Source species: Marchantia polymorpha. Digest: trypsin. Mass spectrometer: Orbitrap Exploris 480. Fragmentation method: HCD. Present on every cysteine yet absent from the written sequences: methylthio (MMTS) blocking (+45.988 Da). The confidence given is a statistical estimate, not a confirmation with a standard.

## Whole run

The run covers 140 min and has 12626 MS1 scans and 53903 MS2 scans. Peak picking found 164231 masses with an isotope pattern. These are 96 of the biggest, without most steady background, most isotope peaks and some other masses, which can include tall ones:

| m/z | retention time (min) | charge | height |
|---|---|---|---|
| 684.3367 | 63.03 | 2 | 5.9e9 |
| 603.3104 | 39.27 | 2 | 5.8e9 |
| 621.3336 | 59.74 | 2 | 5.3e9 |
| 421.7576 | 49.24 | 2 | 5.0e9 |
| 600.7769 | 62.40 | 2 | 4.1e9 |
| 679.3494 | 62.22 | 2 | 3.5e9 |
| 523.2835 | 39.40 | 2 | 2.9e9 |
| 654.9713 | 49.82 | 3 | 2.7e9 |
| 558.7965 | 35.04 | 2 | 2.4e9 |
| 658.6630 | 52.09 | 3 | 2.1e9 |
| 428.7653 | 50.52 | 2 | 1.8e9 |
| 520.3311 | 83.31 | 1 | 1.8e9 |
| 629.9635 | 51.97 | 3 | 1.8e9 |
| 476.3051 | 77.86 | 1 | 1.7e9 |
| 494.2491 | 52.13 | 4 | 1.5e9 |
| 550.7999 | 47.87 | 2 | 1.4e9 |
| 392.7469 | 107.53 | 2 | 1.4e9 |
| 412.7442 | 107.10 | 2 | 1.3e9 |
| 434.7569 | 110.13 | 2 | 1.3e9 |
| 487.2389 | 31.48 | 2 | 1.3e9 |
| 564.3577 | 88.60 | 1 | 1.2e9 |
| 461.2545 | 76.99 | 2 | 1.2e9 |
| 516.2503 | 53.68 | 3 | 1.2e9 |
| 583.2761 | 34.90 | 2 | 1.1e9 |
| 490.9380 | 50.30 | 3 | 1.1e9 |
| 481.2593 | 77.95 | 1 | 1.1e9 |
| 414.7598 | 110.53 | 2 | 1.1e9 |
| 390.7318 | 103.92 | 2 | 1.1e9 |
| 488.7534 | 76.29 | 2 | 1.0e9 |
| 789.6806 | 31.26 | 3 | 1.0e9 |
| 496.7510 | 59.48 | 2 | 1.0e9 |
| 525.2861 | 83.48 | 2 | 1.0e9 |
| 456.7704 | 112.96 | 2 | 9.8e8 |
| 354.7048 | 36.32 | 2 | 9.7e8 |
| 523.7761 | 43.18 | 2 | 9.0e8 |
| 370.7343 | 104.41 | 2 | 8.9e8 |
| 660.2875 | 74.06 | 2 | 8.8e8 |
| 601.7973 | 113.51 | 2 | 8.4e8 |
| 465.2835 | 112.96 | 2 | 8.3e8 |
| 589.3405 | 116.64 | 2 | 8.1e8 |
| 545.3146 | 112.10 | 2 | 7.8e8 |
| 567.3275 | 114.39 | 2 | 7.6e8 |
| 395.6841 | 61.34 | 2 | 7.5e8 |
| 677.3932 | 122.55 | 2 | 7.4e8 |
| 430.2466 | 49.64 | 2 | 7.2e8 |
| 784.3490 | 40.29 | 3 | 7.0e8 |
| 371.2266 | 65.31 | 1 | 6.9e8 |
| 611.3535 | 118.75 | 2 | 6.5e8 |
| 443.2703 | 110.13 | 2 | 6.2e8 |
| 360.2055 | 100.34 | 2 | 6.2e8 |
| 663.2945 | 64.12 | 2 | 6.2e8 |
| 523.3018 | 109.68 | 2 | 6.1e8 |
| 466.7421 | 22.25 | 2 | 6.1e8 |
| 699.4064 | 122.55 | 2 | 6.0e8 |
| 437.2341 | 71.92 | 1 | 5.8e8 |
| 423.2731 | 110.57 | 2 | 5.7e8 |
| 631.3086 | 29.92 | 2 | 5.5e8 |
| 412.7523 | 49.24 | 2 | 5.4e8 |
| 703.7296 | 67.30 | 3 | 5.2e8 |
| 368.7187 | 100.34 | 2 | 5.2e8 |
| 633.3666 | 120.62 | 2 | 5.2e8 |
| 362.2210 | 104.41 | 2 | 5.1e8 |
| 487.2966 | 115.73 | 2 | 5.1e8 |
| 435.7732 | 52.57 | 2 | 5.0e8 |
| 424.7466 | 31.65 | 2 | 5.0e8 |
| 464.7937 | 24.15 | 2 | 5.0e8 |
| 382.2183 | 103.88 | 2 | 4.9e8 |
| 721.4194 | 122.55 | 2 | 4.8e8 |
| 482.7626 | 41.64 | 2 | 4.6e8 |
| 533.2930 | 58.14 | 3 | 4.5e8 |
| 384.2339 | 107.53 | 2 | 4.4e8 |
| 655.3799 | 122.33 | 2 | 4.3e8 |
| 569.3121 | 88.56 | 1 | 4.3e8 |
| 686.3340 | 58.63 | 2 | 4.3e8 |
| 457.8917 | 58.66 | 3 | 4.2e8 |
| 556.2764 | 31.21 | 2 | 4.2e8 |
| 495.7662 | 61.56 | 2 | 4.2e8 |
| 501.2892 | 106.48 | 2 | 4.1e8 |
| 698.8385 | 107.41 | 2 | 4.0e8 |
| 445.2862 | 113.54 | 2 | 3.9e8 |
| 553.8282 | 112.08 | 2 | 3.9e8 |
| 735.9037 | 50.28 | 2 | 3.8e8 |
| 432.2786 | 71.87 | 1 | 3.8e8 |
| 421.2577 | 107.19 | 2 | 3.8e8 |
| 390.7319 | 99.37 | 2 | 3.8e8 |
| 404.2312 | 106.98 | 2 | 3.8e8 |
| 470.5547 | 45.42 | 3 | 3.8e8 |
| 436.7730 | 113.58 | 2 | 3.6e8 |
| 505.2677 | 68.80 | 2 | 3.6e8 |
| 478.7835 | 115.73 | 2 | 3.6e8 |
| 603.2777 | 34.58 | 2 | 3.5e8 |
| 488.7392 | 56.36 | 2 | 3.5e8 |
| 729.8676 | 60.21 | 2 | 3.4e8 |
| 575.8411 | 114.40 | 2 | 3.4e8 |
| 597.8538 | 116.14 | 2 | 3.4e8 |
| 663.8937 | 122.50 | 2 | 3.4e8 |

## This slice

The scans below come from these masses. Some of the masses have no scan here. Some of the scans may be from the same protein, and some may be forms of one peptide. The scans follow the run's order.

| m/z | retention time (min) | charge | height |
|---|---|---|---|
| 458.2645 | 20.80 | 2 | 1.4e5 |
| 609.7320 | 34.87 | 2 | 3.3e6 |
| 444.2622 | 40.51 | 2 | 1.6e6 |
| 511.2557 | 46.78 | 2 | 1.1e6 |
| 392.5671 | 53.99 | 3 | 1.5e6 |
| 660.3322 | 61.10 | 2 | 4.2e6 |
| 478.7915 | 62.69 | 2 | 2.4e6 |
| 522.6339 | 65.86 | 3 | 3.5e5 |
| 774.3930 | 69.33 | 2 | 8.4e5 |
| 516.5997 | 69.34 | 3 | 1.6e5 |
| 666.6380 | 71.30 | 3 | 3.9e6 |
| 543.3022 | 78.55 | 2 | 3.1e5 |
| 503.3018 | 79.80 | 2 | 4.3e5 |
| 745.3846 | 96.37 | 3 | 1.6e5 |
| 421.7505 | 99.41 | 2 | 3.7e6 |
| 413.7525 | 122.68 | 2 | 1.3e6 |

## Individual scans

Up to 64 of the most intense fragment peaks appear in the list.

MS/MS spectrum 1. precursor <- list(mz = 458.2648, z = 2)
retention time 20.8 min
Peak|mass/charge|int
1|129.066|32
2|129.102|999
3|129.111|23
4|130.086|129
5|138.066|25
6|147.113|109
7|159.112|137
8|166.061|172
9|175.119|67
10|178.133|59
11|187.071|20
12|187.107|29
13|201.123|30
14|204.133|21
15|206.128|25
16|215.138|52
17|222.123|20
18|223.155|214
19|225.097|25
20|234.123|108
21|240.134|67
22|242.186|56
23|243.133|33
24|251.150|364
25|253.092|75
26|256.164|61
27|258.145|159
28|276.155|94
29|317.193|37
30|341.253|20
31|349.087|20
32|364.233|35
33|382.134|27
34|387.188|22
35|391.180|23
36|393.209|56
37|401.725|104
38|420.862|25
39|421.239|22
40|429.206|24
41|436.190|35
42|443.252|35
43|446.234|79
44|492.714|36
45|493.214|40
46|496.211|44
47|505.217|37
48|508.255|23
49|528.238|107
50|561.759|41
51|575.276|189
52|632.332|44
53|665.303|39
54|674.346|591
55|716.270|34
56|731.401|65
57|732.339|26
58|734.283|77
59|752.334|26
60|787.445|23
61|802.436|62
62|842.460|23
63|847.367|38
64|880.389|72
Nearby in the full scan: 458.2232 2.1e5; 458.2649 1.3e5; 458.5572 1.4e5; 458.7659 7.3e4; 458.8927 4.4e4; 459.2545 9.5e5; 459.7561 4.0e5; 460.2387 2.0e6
Fragment matches:
| m/z | ion |
|---|---|
| 175.119 | y1 |
| 242.186 | b2 |
| 317.193 | y3 |
| 341.253 | b3 |
| 393.209 | y7-NH3++ |
| 401.725 | y7++ |
| 429.206 | y4-NH3 |
| 446.234 | y4 |
| 575.276 | y5 |
| 674.346 | y6 |
| 802.436 | y7 |
Proposed peptide: IKVEEAAR
Assignment confidence: good, 90%
Likely co-fragmented peptide: LHIEGASHHDEK (3+), giving y1 147.113, b2 251.150, y2 276.155, b3 364.233, y3 391.180, y4 528.238, y5 665.303, y6 752.334, y8 880.389

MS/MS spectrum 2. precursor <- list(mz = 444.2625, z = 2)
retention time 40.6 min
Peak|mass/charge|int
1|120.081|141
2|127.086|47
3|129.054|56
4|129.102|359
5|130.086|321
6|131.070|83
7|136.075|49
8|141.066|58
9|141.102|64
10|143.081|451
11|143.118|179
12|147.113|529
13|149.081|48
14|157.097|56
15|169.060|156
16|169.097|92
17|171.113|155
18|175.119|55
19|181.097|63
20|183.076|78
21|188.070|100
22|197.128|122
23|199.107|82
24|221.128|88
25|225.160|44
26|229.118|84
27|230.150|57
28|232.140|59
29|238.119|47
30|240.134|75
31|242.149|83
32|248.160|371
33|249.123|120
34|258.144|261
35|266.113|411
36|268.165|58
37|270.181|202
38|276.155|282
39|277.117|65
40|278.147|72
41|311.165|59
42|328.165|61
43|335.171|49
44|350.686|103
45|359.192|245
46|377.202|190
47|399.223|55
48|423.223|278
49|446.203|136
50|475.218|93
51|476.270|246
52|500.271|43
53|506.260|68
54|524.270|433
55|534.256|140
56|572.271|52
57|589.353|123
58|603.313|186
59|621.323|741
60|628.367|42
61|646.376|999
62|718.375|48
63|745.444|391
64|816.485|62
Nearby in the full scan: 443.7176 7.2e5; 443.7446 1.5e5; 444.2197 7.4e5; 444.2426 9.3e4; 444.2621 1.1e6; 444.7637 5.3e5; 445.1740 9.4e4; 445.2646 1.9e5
Fragment matches:
| m/z | ion |
|---|---|
| 129.102 | y1-H2O |
| 130.086 | y1-NH3 |
| 143.081 | b2 |
| 147.113 | y1 |
| 230.150 | y2-H2O |
| 242.149 | b3 |
| 248.160 | y2 |
| 270.181 | int. VGL |
| 359.192 | y3-H2O |
| 377.202 | y3 |
| 399.223 | int. GLVE |
| 476.270 | y4 |
| 589.353 | y5 |
| 628.367 | y6-H2O |
| 646.376 | y6 |
| 745.444 | y7 |
| 816.485 | y8 |
Proposed peptide: AAVGLVETK
Assignment confidence: firm, 99%

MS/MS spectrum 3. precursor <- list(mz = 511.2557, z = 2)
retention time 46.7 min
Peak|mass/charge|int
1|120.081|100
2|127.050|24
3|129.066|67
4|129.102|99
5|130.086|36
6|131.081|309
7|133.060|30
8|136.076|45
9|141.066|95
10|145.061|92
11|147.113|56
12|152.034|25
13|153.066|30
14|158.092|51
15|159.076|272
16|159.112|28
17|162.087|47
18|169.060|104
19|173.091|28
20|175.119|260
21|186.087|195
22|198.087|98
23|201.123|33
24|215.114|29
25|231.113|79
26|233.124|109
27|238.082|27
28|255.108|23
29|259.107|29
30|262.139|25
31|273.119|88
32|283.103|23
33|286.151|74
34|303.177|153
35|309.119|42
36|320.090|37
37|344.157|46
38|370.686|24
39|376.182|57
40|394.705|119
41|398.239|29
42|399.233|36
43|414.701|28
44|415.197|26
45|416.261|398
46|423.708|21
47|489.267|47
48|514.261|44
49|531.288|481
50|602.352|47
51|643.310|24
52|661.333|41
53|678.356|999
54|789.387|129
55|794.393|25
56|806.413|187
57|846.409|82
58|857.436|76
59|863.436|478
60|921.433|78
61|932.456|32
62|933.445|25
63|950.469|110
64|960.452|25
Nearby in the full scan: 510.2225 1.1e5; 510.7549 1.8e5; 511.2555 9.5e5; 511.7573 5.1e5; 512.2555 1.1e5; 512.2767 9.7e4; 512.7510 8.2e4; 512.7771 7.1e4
Fragment matches:
| m/z | ion |
|---|---|
| 120.081 | imm F |
| 127.050 | int. SG-H2O |
| 131.081 | a2 |
| 141.066 | b2-H2O |
| 145.061 | int. SG |
| 158.092 | y1-NH3 |
| 159.076 | b2 |
| 175.119 | y1 |
| 186.087 | int. GQ |
| 198.087 | b3-H2O |
| 255.108 | int. SGQ-H2O |
| 273.119 | int. SGQ |
| 286.151 | y2-NH3 |
| 303.177 | y2 |
| 344.157 | b4 |
| 394.705 | y6-H2O++ |
| 399.233 | y3-NH3 |
| 416.261 | y3 |
| 423.708 | y7-NH3++ |
| 514.261 | y4-NH3 |
| 531.288 | y4 |
| 661.333 | y5-NH3 |
| 678.356 | y5 |
| 789.387 | y6-NH3 |
| 806.413 | y6 |
| 846.409 | y7-NH3 |
| 863.436 | y7 |
| 932.456 | y8-H2O |
| 933.445 | y8-NH3 |
| 950.469 | y8 |
Proposed peptide: ASGQFDLQR
Assignment confidence: firm, 99%

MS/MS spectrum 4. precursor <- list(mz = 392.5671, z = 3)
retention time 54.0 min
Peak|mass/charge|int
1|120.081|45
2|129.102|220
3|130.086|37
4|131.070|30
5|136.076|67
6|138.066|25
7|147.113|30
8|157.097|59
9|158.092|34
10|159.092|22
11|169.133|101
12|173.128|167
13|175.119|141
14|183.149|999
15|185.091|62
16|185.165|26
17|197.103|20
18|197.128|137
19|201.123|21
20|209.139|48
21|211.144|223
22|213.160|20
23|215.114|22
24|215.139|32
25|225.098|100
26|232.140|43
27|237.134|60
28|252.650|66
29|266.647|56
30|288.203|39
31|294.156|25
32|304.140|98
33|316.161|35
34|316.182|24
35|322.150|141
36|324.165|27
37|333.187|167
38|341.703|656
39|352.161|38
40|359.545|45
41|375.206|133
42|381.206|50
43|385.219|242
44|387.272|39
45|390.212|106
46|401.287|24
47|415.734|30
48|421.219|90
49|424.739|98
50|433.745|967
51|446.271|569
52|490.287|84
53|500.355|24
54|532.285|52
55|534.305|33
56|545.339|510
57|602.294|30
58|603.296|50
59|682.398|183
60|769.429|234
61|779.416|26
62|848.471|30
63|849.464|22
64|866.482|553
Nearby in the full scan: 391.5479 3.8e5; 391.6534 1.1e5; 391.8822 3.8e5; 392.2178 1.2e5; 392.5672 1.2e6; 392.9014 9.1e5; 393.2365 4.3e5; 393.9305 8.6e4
Fragment matches:
| m/z | ion |
|---|---|
| 157.097 | int. PS-CO |
| 158.092 | y1-NH3 |
| 169.133 | a2 |
| 175.119 | y1 |
| 183.149 | int. PI-CO |
| 185.091 | int. PS |
| 185.165 | int. VL-CO |
| 197.103 | int. SH-CO |
| 197.128 | b2 |
| 209.139 | int. HV-CO |
| 211.144 | int. PI |
| 213.160 | int. VL |
| 215.114 | y2-NH3 |
| 215.139 | int. LT |
| 225.098 | int. SH |
| 232.140 | y2 |
| 237.134 | int. HV |
| 304.140 | int. PSH-H2O |
| 316.161 | y3-NH3 |
| 316.182 | b6++ |
| 322.150 | int. PSH |
| 324.165 | int. SHV |
| 333.187 | y3 |
| 341.703 | y6++ |
| 359.545 | y10+++ |
| 385.219 | y7++ |
| 421.219 | int. PSHV |
| 424.739 | y8-H2O++ |
| 433.745 | y8++ |
| 446.271 | y4 |
| 490.287 | y9++ |
| 532.285 | int. PIPSH |
| 534.305 | int. PSHVL |
| 545.339 | y5 |
| 682.398 | y6 |
| 769.429 | y7 |
| 848.471 | y8-H2O |
| 849.464 | y8-NH3 |
| 866.482 | y8 |
Proposed peptide: VPIPSHVLTGR
Assignment confidence: firm, 99%

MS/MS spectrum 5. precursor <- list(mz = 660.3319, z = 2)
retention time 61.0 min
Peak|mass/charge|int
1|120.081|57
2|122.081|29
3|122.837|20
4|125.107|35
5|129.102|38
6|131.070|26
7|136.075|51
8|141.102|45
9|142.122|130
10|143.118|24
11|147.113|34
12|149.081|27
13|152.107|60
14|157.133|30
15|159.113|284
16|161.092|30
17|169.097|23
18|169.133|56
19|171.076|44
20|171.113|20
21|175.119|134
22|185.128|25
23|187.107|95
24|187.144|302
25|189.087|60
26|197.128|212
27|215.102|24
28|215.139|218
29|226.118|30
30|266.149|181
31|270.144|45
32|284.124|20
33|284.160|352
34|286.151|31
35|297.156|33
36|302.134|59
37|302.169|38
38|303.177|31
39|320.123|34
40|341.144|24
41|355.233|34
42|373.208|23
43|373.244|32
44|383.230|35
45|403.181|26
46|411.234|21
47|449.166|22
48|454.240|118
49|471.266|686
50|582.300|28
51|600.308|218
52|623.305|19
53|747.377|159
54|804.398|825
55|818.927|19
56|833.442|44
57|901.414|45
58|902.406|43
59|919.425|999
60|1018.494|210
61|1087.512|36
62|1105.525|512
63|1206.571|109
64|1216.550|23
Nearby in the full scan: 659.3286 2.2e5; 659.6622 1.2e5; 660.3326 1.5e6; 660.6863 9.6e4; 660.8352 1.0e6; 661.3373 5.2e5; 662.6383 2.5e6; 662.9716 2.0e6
Fragment matches:
| m/z | ion |
|---|---|
| 120.081 | imm F |
| 141.102 | int. PA-CO |
| 159.113 | int. SV-CO |
| 161.092 | int. TS-CO |
| 169.097 | int. PA |
| 171.076 | int. TS-H2O |
| 175.119 | y1 |
| 187.107 | int. SV |
| 187.144 | a2 |
| 189.087 | int. TS |
| 197.128 | b2-H2O |
| 215.102 | int. VD |
| 215.139 | b2 |
| 284.124 | int. SVD-H2O |
| 284.160 | b3-H2O |
| 286.151 | y2-NH3 |
| 297.156 | int. PAQ |
| 302.134 | int. SVD |
| 302.169 | b3 |
| 303.177 | y2 |
| 320.123 | int. DGF |
| 383.230 | b4-H2O |
| 403.181 | int. TSVD |
| 449.166 | int. DGFE |
| 454.240 | y4-NH3 |
| 471.266 | y4 |
| 582.300 | y5-H2O |
| 600.308 | y5 |
| 747.377 | y6 |
| 804.398 | y7 |
| 901.414 | y8-H2O |
| 902.406 | y8-NH3 |
| 919.425 | y8 |
| 1018.494 | y9 |
| 1087.512 | y10-H2O |
| 1105.525 | y10 |
| 1206.571 | y11 |
Proposed peptide: LTSVDGFEPAQR
Assignment confidence: firm, 99%

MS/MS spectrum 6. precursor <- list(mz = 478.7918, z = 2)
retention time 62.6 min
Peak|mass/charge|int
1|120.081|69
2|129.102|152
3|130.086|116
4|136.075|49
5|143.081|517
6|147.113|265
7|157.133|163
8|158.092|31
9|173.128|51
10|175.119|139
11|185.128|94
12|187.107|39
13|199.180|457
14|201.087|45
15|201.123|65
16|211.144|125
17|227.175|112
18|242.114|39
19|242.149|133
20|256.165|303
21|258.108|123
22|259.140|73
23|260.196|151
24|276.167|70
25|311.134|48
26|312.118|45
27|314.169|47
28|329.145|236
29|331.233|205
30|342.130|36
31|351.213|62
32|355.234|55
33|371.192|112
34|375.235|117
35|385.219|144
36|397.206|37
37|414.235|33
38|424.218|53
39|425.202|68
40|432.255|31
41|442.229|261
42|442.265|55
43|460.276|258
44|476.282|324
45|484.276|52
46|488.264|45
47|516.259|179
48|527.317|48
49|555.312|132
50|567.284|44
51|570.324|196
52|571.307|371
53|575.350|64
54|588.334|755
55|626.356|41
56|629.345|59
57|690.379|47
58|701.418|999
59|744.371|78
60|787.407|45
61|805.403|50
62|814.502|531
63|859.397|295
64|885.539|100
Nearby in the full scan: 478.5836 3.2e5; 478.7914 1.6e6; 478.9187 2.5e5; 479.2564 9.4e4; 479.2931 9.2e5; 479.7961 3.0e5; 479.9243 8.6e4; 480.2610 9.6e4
Fragment matches:
| m/z | ion |
|---|---|
| 129.102 | y1-H2O |
| 130.086 | y1-NH3 |
| 143.081 | b2 |
| 147.113 | y1 |
| 157.133 | int. AL-CO |
| 185.128 | int. AL |
| 199.180 | int. LI-CO |
| 201.087 | int. EA |
| 227.175 | int. LI |
| 242.149 | int. IQ |
| 256.165 | b3 |
| 258.108 | int. QE |
| 260.196 | y2 |
| 311.134 | int. QEA-H2O |
| 314.169 | int. EAL |
| 329.145 | int. QEA |
| 331.233 | y3 |
| 351.213 | y6++ |
| 355.234 | int. LIQ |
| 371.192 | int. IQE |
| 442.229 | int. IQEA |
| 442.265 | y4-H2O |
| 460.276 | y4 |
| 484.276 | int. LIQE |
| 570.324 | y5-H2O |
| 571.307 | y5-NH3 |
| 588.334 | y5 |
| 626.356 | b6 |
| 701.418 | y6 |
| 814.502 | y7 |
| 885.539 | y8 |
Proposed peptide: AALIQEALK
Assignment confidence: firm, 99%

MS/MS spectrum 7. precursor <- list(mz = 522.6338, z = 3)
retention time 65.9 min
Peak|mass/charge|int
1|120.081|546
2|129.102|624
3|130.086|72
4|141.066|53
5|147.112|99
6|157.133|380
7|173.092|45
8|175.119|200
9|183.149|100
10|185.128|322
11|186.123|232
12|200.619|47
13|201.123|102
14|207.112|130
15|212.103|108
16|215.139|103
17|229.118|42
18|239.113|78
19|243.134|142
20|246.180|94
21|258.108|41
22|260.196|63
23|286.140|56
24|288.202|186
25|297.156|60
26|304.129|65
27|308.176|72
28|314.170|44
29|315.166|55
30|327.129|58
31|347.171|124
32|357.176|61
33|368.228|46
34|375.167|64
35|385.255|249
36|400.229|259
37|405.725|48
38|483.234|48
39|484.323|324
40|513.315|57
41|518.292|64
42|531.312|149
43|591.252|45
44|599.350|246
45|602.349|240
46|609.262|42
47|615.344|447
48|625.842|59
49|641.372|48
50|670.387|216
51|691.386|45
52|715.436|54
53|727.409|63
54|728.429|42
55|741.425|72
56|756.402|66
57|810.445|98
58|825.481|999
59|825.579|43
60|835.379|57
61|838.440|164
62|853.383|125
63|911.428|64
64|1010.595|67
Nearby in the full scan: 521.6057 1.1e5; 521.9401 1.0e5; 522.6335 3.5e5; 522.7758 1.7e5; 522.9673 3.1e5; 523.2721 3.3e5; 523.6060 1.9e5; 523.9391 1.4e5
Fragment matches:
| m/z | ion |
|---|---|
| 157.133 | a2 |
| 175.119 | y1 |
| 185.128 | b2 |
| 288.202 | y2 |
| 297.156 | int. EGK-H2O |
| 308.176 | y5++ |
| 314.170 | int. ALE |
| 315.166 | int. EGK |
| 518.292 | y4 |
| 615.344 | y5 |
| 625.842 | y11-H2O++ |
| 691.386 | y12++ |
| 728.429 | y6 |
| 825.481 | y7 |
| 1010.595 | y9 |
Proposed peptide: LALEEGKPIPTELR
Assignment confidence: firm, 99%

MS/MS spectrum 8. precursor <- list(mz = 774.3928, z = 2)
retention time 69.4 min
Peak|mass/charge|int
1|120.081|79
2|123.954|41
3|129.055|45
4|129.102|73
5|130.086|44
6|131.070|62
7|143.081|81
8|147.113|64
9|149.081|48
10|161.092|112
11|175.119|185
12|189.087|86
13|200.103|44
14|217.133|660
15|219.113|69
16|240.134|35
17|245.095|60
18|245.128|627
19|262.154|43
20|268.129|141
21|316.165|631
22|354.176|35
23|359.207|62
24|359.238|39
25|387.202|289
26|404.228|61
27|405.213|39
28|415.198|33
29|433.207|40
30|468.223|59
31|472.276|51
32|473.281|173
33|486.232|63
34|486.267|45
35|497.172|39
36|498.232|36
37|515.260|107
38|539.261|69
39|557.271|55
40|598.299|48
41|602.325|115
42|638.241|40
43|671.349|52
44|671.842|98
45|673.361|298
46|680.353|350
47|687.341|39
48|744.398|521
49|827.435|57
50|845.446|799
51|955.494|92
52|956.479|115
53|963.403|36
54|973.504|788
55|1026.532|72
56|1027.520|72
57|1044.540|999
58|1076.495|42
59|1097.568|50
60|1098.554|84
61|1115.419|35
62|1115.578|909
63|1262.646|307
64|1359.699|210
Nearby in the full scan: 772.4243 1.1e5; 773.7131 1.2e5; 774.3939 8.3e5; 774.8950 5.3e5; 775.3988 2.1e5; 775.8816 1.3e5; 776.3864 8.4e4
Fragment matches:
| m/z | ion |
|---|---|
| 120.081 | imm F |
| 143.081 | int. AA |
| 161.092 | a2 |
| 175.119 | y1 |
| 189.087 | b2 |
| 200.103 | int. AQ |
| 217.133 | int. PF-CO |
| 219.113 | int. FA |
| 245.128 | int. PF |
| 268.129 | b3-H2O |
| 316.165 | int. PFA |
| 359.238 | y3 |
| 387.202 | int. PFAA |
| 405.213 | a4 |
| 415.198 | b4-H2O |
| 433.207 | b4 |
| 473.281 | y4 |
| 486.232 | b5-H2O |
| 515.260 | int. PFAAQ |
| 557.271 | b6-H2O |
| 602.325 | y5 |
| 671.349 | y13-H2O++ |
| 671.842 | y13-NH3++ |
| 673.361 | y6 |
| 680.353 | y13++ |
| 744.398 | y7 |
| 827.435 | y8-H2O |
| 845.446 | y8 |
| 955.494 | y9-H2O |
| 956.479 | y9-NH3 |
| 973.504 | y9 |
| 1026.532 | y10-H2O |
| 1027.520 | y10-NH3 |
| 1044.540 | y10 |
| 1097.568 | y11-H2O |
| 1098.554 | y11-NH3 |
| 1115.578 | y11 |
| 1262.646 | y12 |
| 1359.699 | y13 |
Proposed peptide: STPFAAQTAAENAIR
Assignment confidence: firm, 99%

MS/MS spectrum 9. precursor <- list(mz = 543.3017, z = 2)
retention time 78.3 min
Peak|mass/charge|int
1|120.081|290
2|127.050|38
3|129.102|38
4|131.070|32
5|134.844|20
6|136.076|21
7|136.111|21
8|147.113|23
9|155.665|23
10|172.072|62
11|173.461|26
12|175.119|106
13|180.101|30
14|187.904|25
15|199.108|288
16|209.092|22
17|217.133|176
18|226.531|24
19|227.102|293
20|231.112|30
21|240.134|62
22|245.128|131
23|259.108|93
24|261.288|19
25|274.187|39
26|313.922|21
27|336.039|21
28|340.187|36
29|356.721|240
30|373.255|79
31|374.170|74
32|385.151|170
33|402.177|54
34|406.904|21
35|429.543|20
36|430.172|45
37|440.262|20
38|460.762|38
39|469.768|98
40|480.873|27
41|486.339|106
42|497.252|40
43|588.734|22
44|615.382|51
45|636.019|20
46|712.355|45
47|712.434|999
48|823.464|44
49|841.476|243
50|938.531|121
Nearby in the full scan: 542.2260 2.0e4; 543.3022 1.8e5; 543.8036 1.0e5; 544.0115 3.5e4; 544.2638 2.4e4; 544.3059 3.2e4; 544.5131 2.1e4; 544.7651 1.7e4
Fragment matches:
| m/z | ion |
|---|---|
| 120.081 | imm F |
| 175.119 | y1 |
| 199.108 | int. PE-CO |
| 209.092 | int. PE-H2O |
| 217.133 | a2 |
| 227.102 | int. PE |
| 245.128 | b2 |
| 274.187 | y2 |
| 340.187 | int. PEL |
| 356.721 | y6++ |
| 373.255 | y3 |
| 374.170 | b3 |
| 460.762 | y8-H2O++ |
| 469.768 | y8++ |
| 486.339 | y4 |
| 615.382 | y5 |
| 712.434 | y6 |
| 823.464 | y7-H2O |
| 841.476 | y7 |
| 938.531 | y8 |
Proposed peptide: FPEPELVVR
Assignment confidence: firm, 99%

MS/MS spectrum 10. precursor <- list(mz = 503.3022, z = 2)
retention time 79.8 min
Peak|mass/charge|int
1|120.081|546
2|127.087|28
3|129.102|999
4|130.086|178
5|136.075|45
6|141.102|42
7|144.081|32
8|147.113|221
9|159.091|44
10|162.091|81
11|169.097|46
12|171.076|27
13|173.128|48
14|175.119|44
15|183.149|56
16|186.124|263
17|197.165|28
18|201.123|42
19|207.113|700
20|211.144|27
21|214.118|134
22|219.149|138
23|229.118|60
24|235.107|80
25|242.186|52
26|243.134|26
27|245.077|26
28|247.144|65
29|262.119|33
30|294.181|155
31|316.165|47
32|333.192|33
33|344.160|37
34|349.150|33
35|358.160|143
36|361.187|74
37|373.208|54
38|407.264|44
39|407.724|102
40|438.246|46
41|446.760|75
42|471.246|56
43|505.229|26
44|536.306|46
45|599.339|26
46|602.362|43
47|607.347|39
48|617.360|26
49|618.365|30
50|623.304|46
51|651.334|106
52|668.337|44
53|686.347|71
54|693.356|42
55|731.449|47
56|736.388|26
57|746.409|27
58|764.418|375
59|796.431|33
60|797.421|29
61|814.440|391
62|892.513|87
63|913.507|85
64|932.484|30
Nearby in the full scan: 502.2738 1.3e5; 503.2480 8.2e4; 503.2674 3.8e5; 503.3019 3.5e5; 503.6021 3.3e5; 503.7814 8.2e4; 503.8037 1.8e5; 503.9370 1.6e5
Fragment matches:
| m/z | ion |
|---|---|
| 120.081 | imm F |
| 129.102 | y1-H2O |
| 130.086 | y1-NH3 |
| 147.113 | y1 |
| 242.186 | b2 |
| 294.181 | y2 |
| 358.160 | int. LDE |
| 407.264 | y3 |
| 438.246 | y7-NH3++ |
| 446.760 | y7++ |
| 471.246 | int. LDEL |
| 505.229 | int. DELF |
| 536.306 | y4 |
| 599.339 | b5 |
| 651.334 | y5 |
| 746.409 | y6-H2O |
| 764.418 | y6 |
| 892.513 | y7 |
Proposed peptide: LKLDELFK
Assignment confidence: firm, 99%
Likely co-fragmented peptide: SFNVFVPDRDALK (3+), giving b2 235.107, b3 349.150, y5 602.362, y7 814.440, y8 913.507

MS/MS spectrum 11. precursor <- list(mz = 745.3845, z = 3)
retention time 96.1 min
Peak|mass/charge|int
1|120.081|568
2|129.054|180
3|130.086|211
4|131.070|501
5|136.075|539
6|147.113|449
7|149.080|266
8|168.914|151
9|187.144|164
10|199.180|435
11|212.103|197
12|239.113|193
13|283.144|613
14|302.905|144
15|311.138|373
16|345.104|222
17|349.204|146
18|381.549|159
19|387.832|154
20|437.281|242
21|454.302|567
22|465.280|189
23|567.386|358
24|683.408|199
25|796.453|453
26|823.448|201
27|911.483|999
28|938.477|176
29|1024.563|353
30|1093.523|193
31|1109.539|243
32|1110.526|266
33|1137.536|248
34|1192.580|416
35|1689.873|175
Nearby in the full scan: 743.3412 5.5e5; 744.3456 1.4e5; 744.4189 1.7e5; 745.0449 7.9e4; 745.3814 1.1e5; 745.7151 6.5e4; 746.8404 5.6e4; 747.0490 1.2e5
Fragment matches: -
Proposed peptide: none found

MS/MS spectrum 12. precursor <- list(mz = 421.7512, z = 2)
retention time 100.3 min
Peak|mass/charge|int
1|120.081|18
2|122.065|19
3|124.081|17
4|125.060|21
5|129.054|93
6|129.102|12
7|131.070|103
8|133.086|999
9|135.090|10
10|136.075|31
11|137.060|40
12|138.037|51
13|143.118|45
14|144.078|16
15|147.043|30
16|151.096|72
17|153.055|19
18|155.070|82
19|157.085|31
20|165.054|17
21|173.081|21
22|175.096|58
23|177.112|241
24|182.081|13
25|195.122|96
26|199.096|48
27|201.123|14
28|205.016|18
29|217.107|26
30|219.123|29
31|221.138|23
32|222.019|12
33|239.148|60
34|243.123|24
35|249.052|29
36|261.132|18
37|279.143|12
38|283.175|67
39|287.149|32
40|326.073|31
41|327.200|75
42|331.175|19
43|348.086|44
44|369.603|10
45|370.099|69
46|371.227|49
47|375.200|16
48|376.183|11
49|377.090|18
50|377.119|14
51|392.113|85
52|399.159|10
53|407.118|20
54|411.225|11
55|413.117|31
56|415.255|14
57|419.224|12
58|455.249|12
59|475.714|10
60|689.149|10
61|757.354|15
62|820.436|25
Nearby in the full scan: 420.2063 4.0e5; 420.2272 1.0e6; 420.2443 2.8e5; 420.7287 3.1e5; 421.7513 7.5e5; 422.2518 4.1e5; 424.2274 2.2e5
Fragment matches: -
Proposed peptide: not identified

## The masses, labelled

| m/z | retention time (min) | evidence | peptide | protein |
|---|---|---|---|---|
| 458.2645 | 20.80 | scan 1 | IKVEEAAR | Rho-GAP domain-containing protein (A0AAF6BC30) |
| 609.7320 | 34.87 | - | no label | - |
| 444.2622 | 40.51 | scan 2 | AAVGLVETK | Rho-GAP domain-containing protein (A0AAF6BC30) |
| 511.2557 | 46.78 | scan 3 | ASGQFDLQR | Alpha-type protein kinase domain-containing protein (A0A176VWR4) |
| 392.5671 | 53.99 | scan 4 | VPIPSHVLTGR | Catalase (A0A176WER9) |
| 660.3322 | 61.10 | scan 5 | LTSVDGFEPAQR | Large ribosomal subunit protein uL3c (A0A176WQE3) |
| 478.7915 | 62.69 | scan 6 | AALIQEALK | C-terminal of Roc (COR) domain-containing protein (A0A679E1S7) |
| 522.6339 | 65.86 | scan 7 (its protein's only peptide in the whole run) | LALEEGKPIPTELR | Brix domain-containing protein (A0A176VZY9) (rests on one peptide) |
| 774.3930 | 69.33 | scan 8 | STPFAAQTAAENAIR | rps11 |
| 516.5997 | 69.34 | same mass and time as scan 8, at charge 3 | STPFAAQTAAENAIR | rps11 |
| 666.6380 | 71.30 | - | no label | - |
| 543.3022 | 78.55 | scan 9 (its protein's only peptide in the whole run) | FPEPELVVR | Uncharacterized protein (A0AAF6APF3) (rests on one peptide) |
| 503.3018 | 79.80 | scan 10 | LKLDELFK | Large ribosomal subunit protein uL3c (A0A176WQE3) |
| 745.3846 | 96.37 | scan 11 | no label | - |
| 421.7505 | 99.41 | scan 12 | no label | - |
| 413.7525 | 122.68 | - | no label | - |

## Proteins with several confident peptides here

- Scans 1 and 2: 2 peptides of Rho-GAP domain-containing protein (Mp_4g20730, A0AAF6BC30). These scans cover residues 116-124 and 132-139 of its 456 residues.
- Scans 5 and 10: 2 peptides of Large ribosomal subunit protein uL3c (AXG93_4491s1200, A0A176WQE3). These scans cover residues 230-249 of its 361 residues.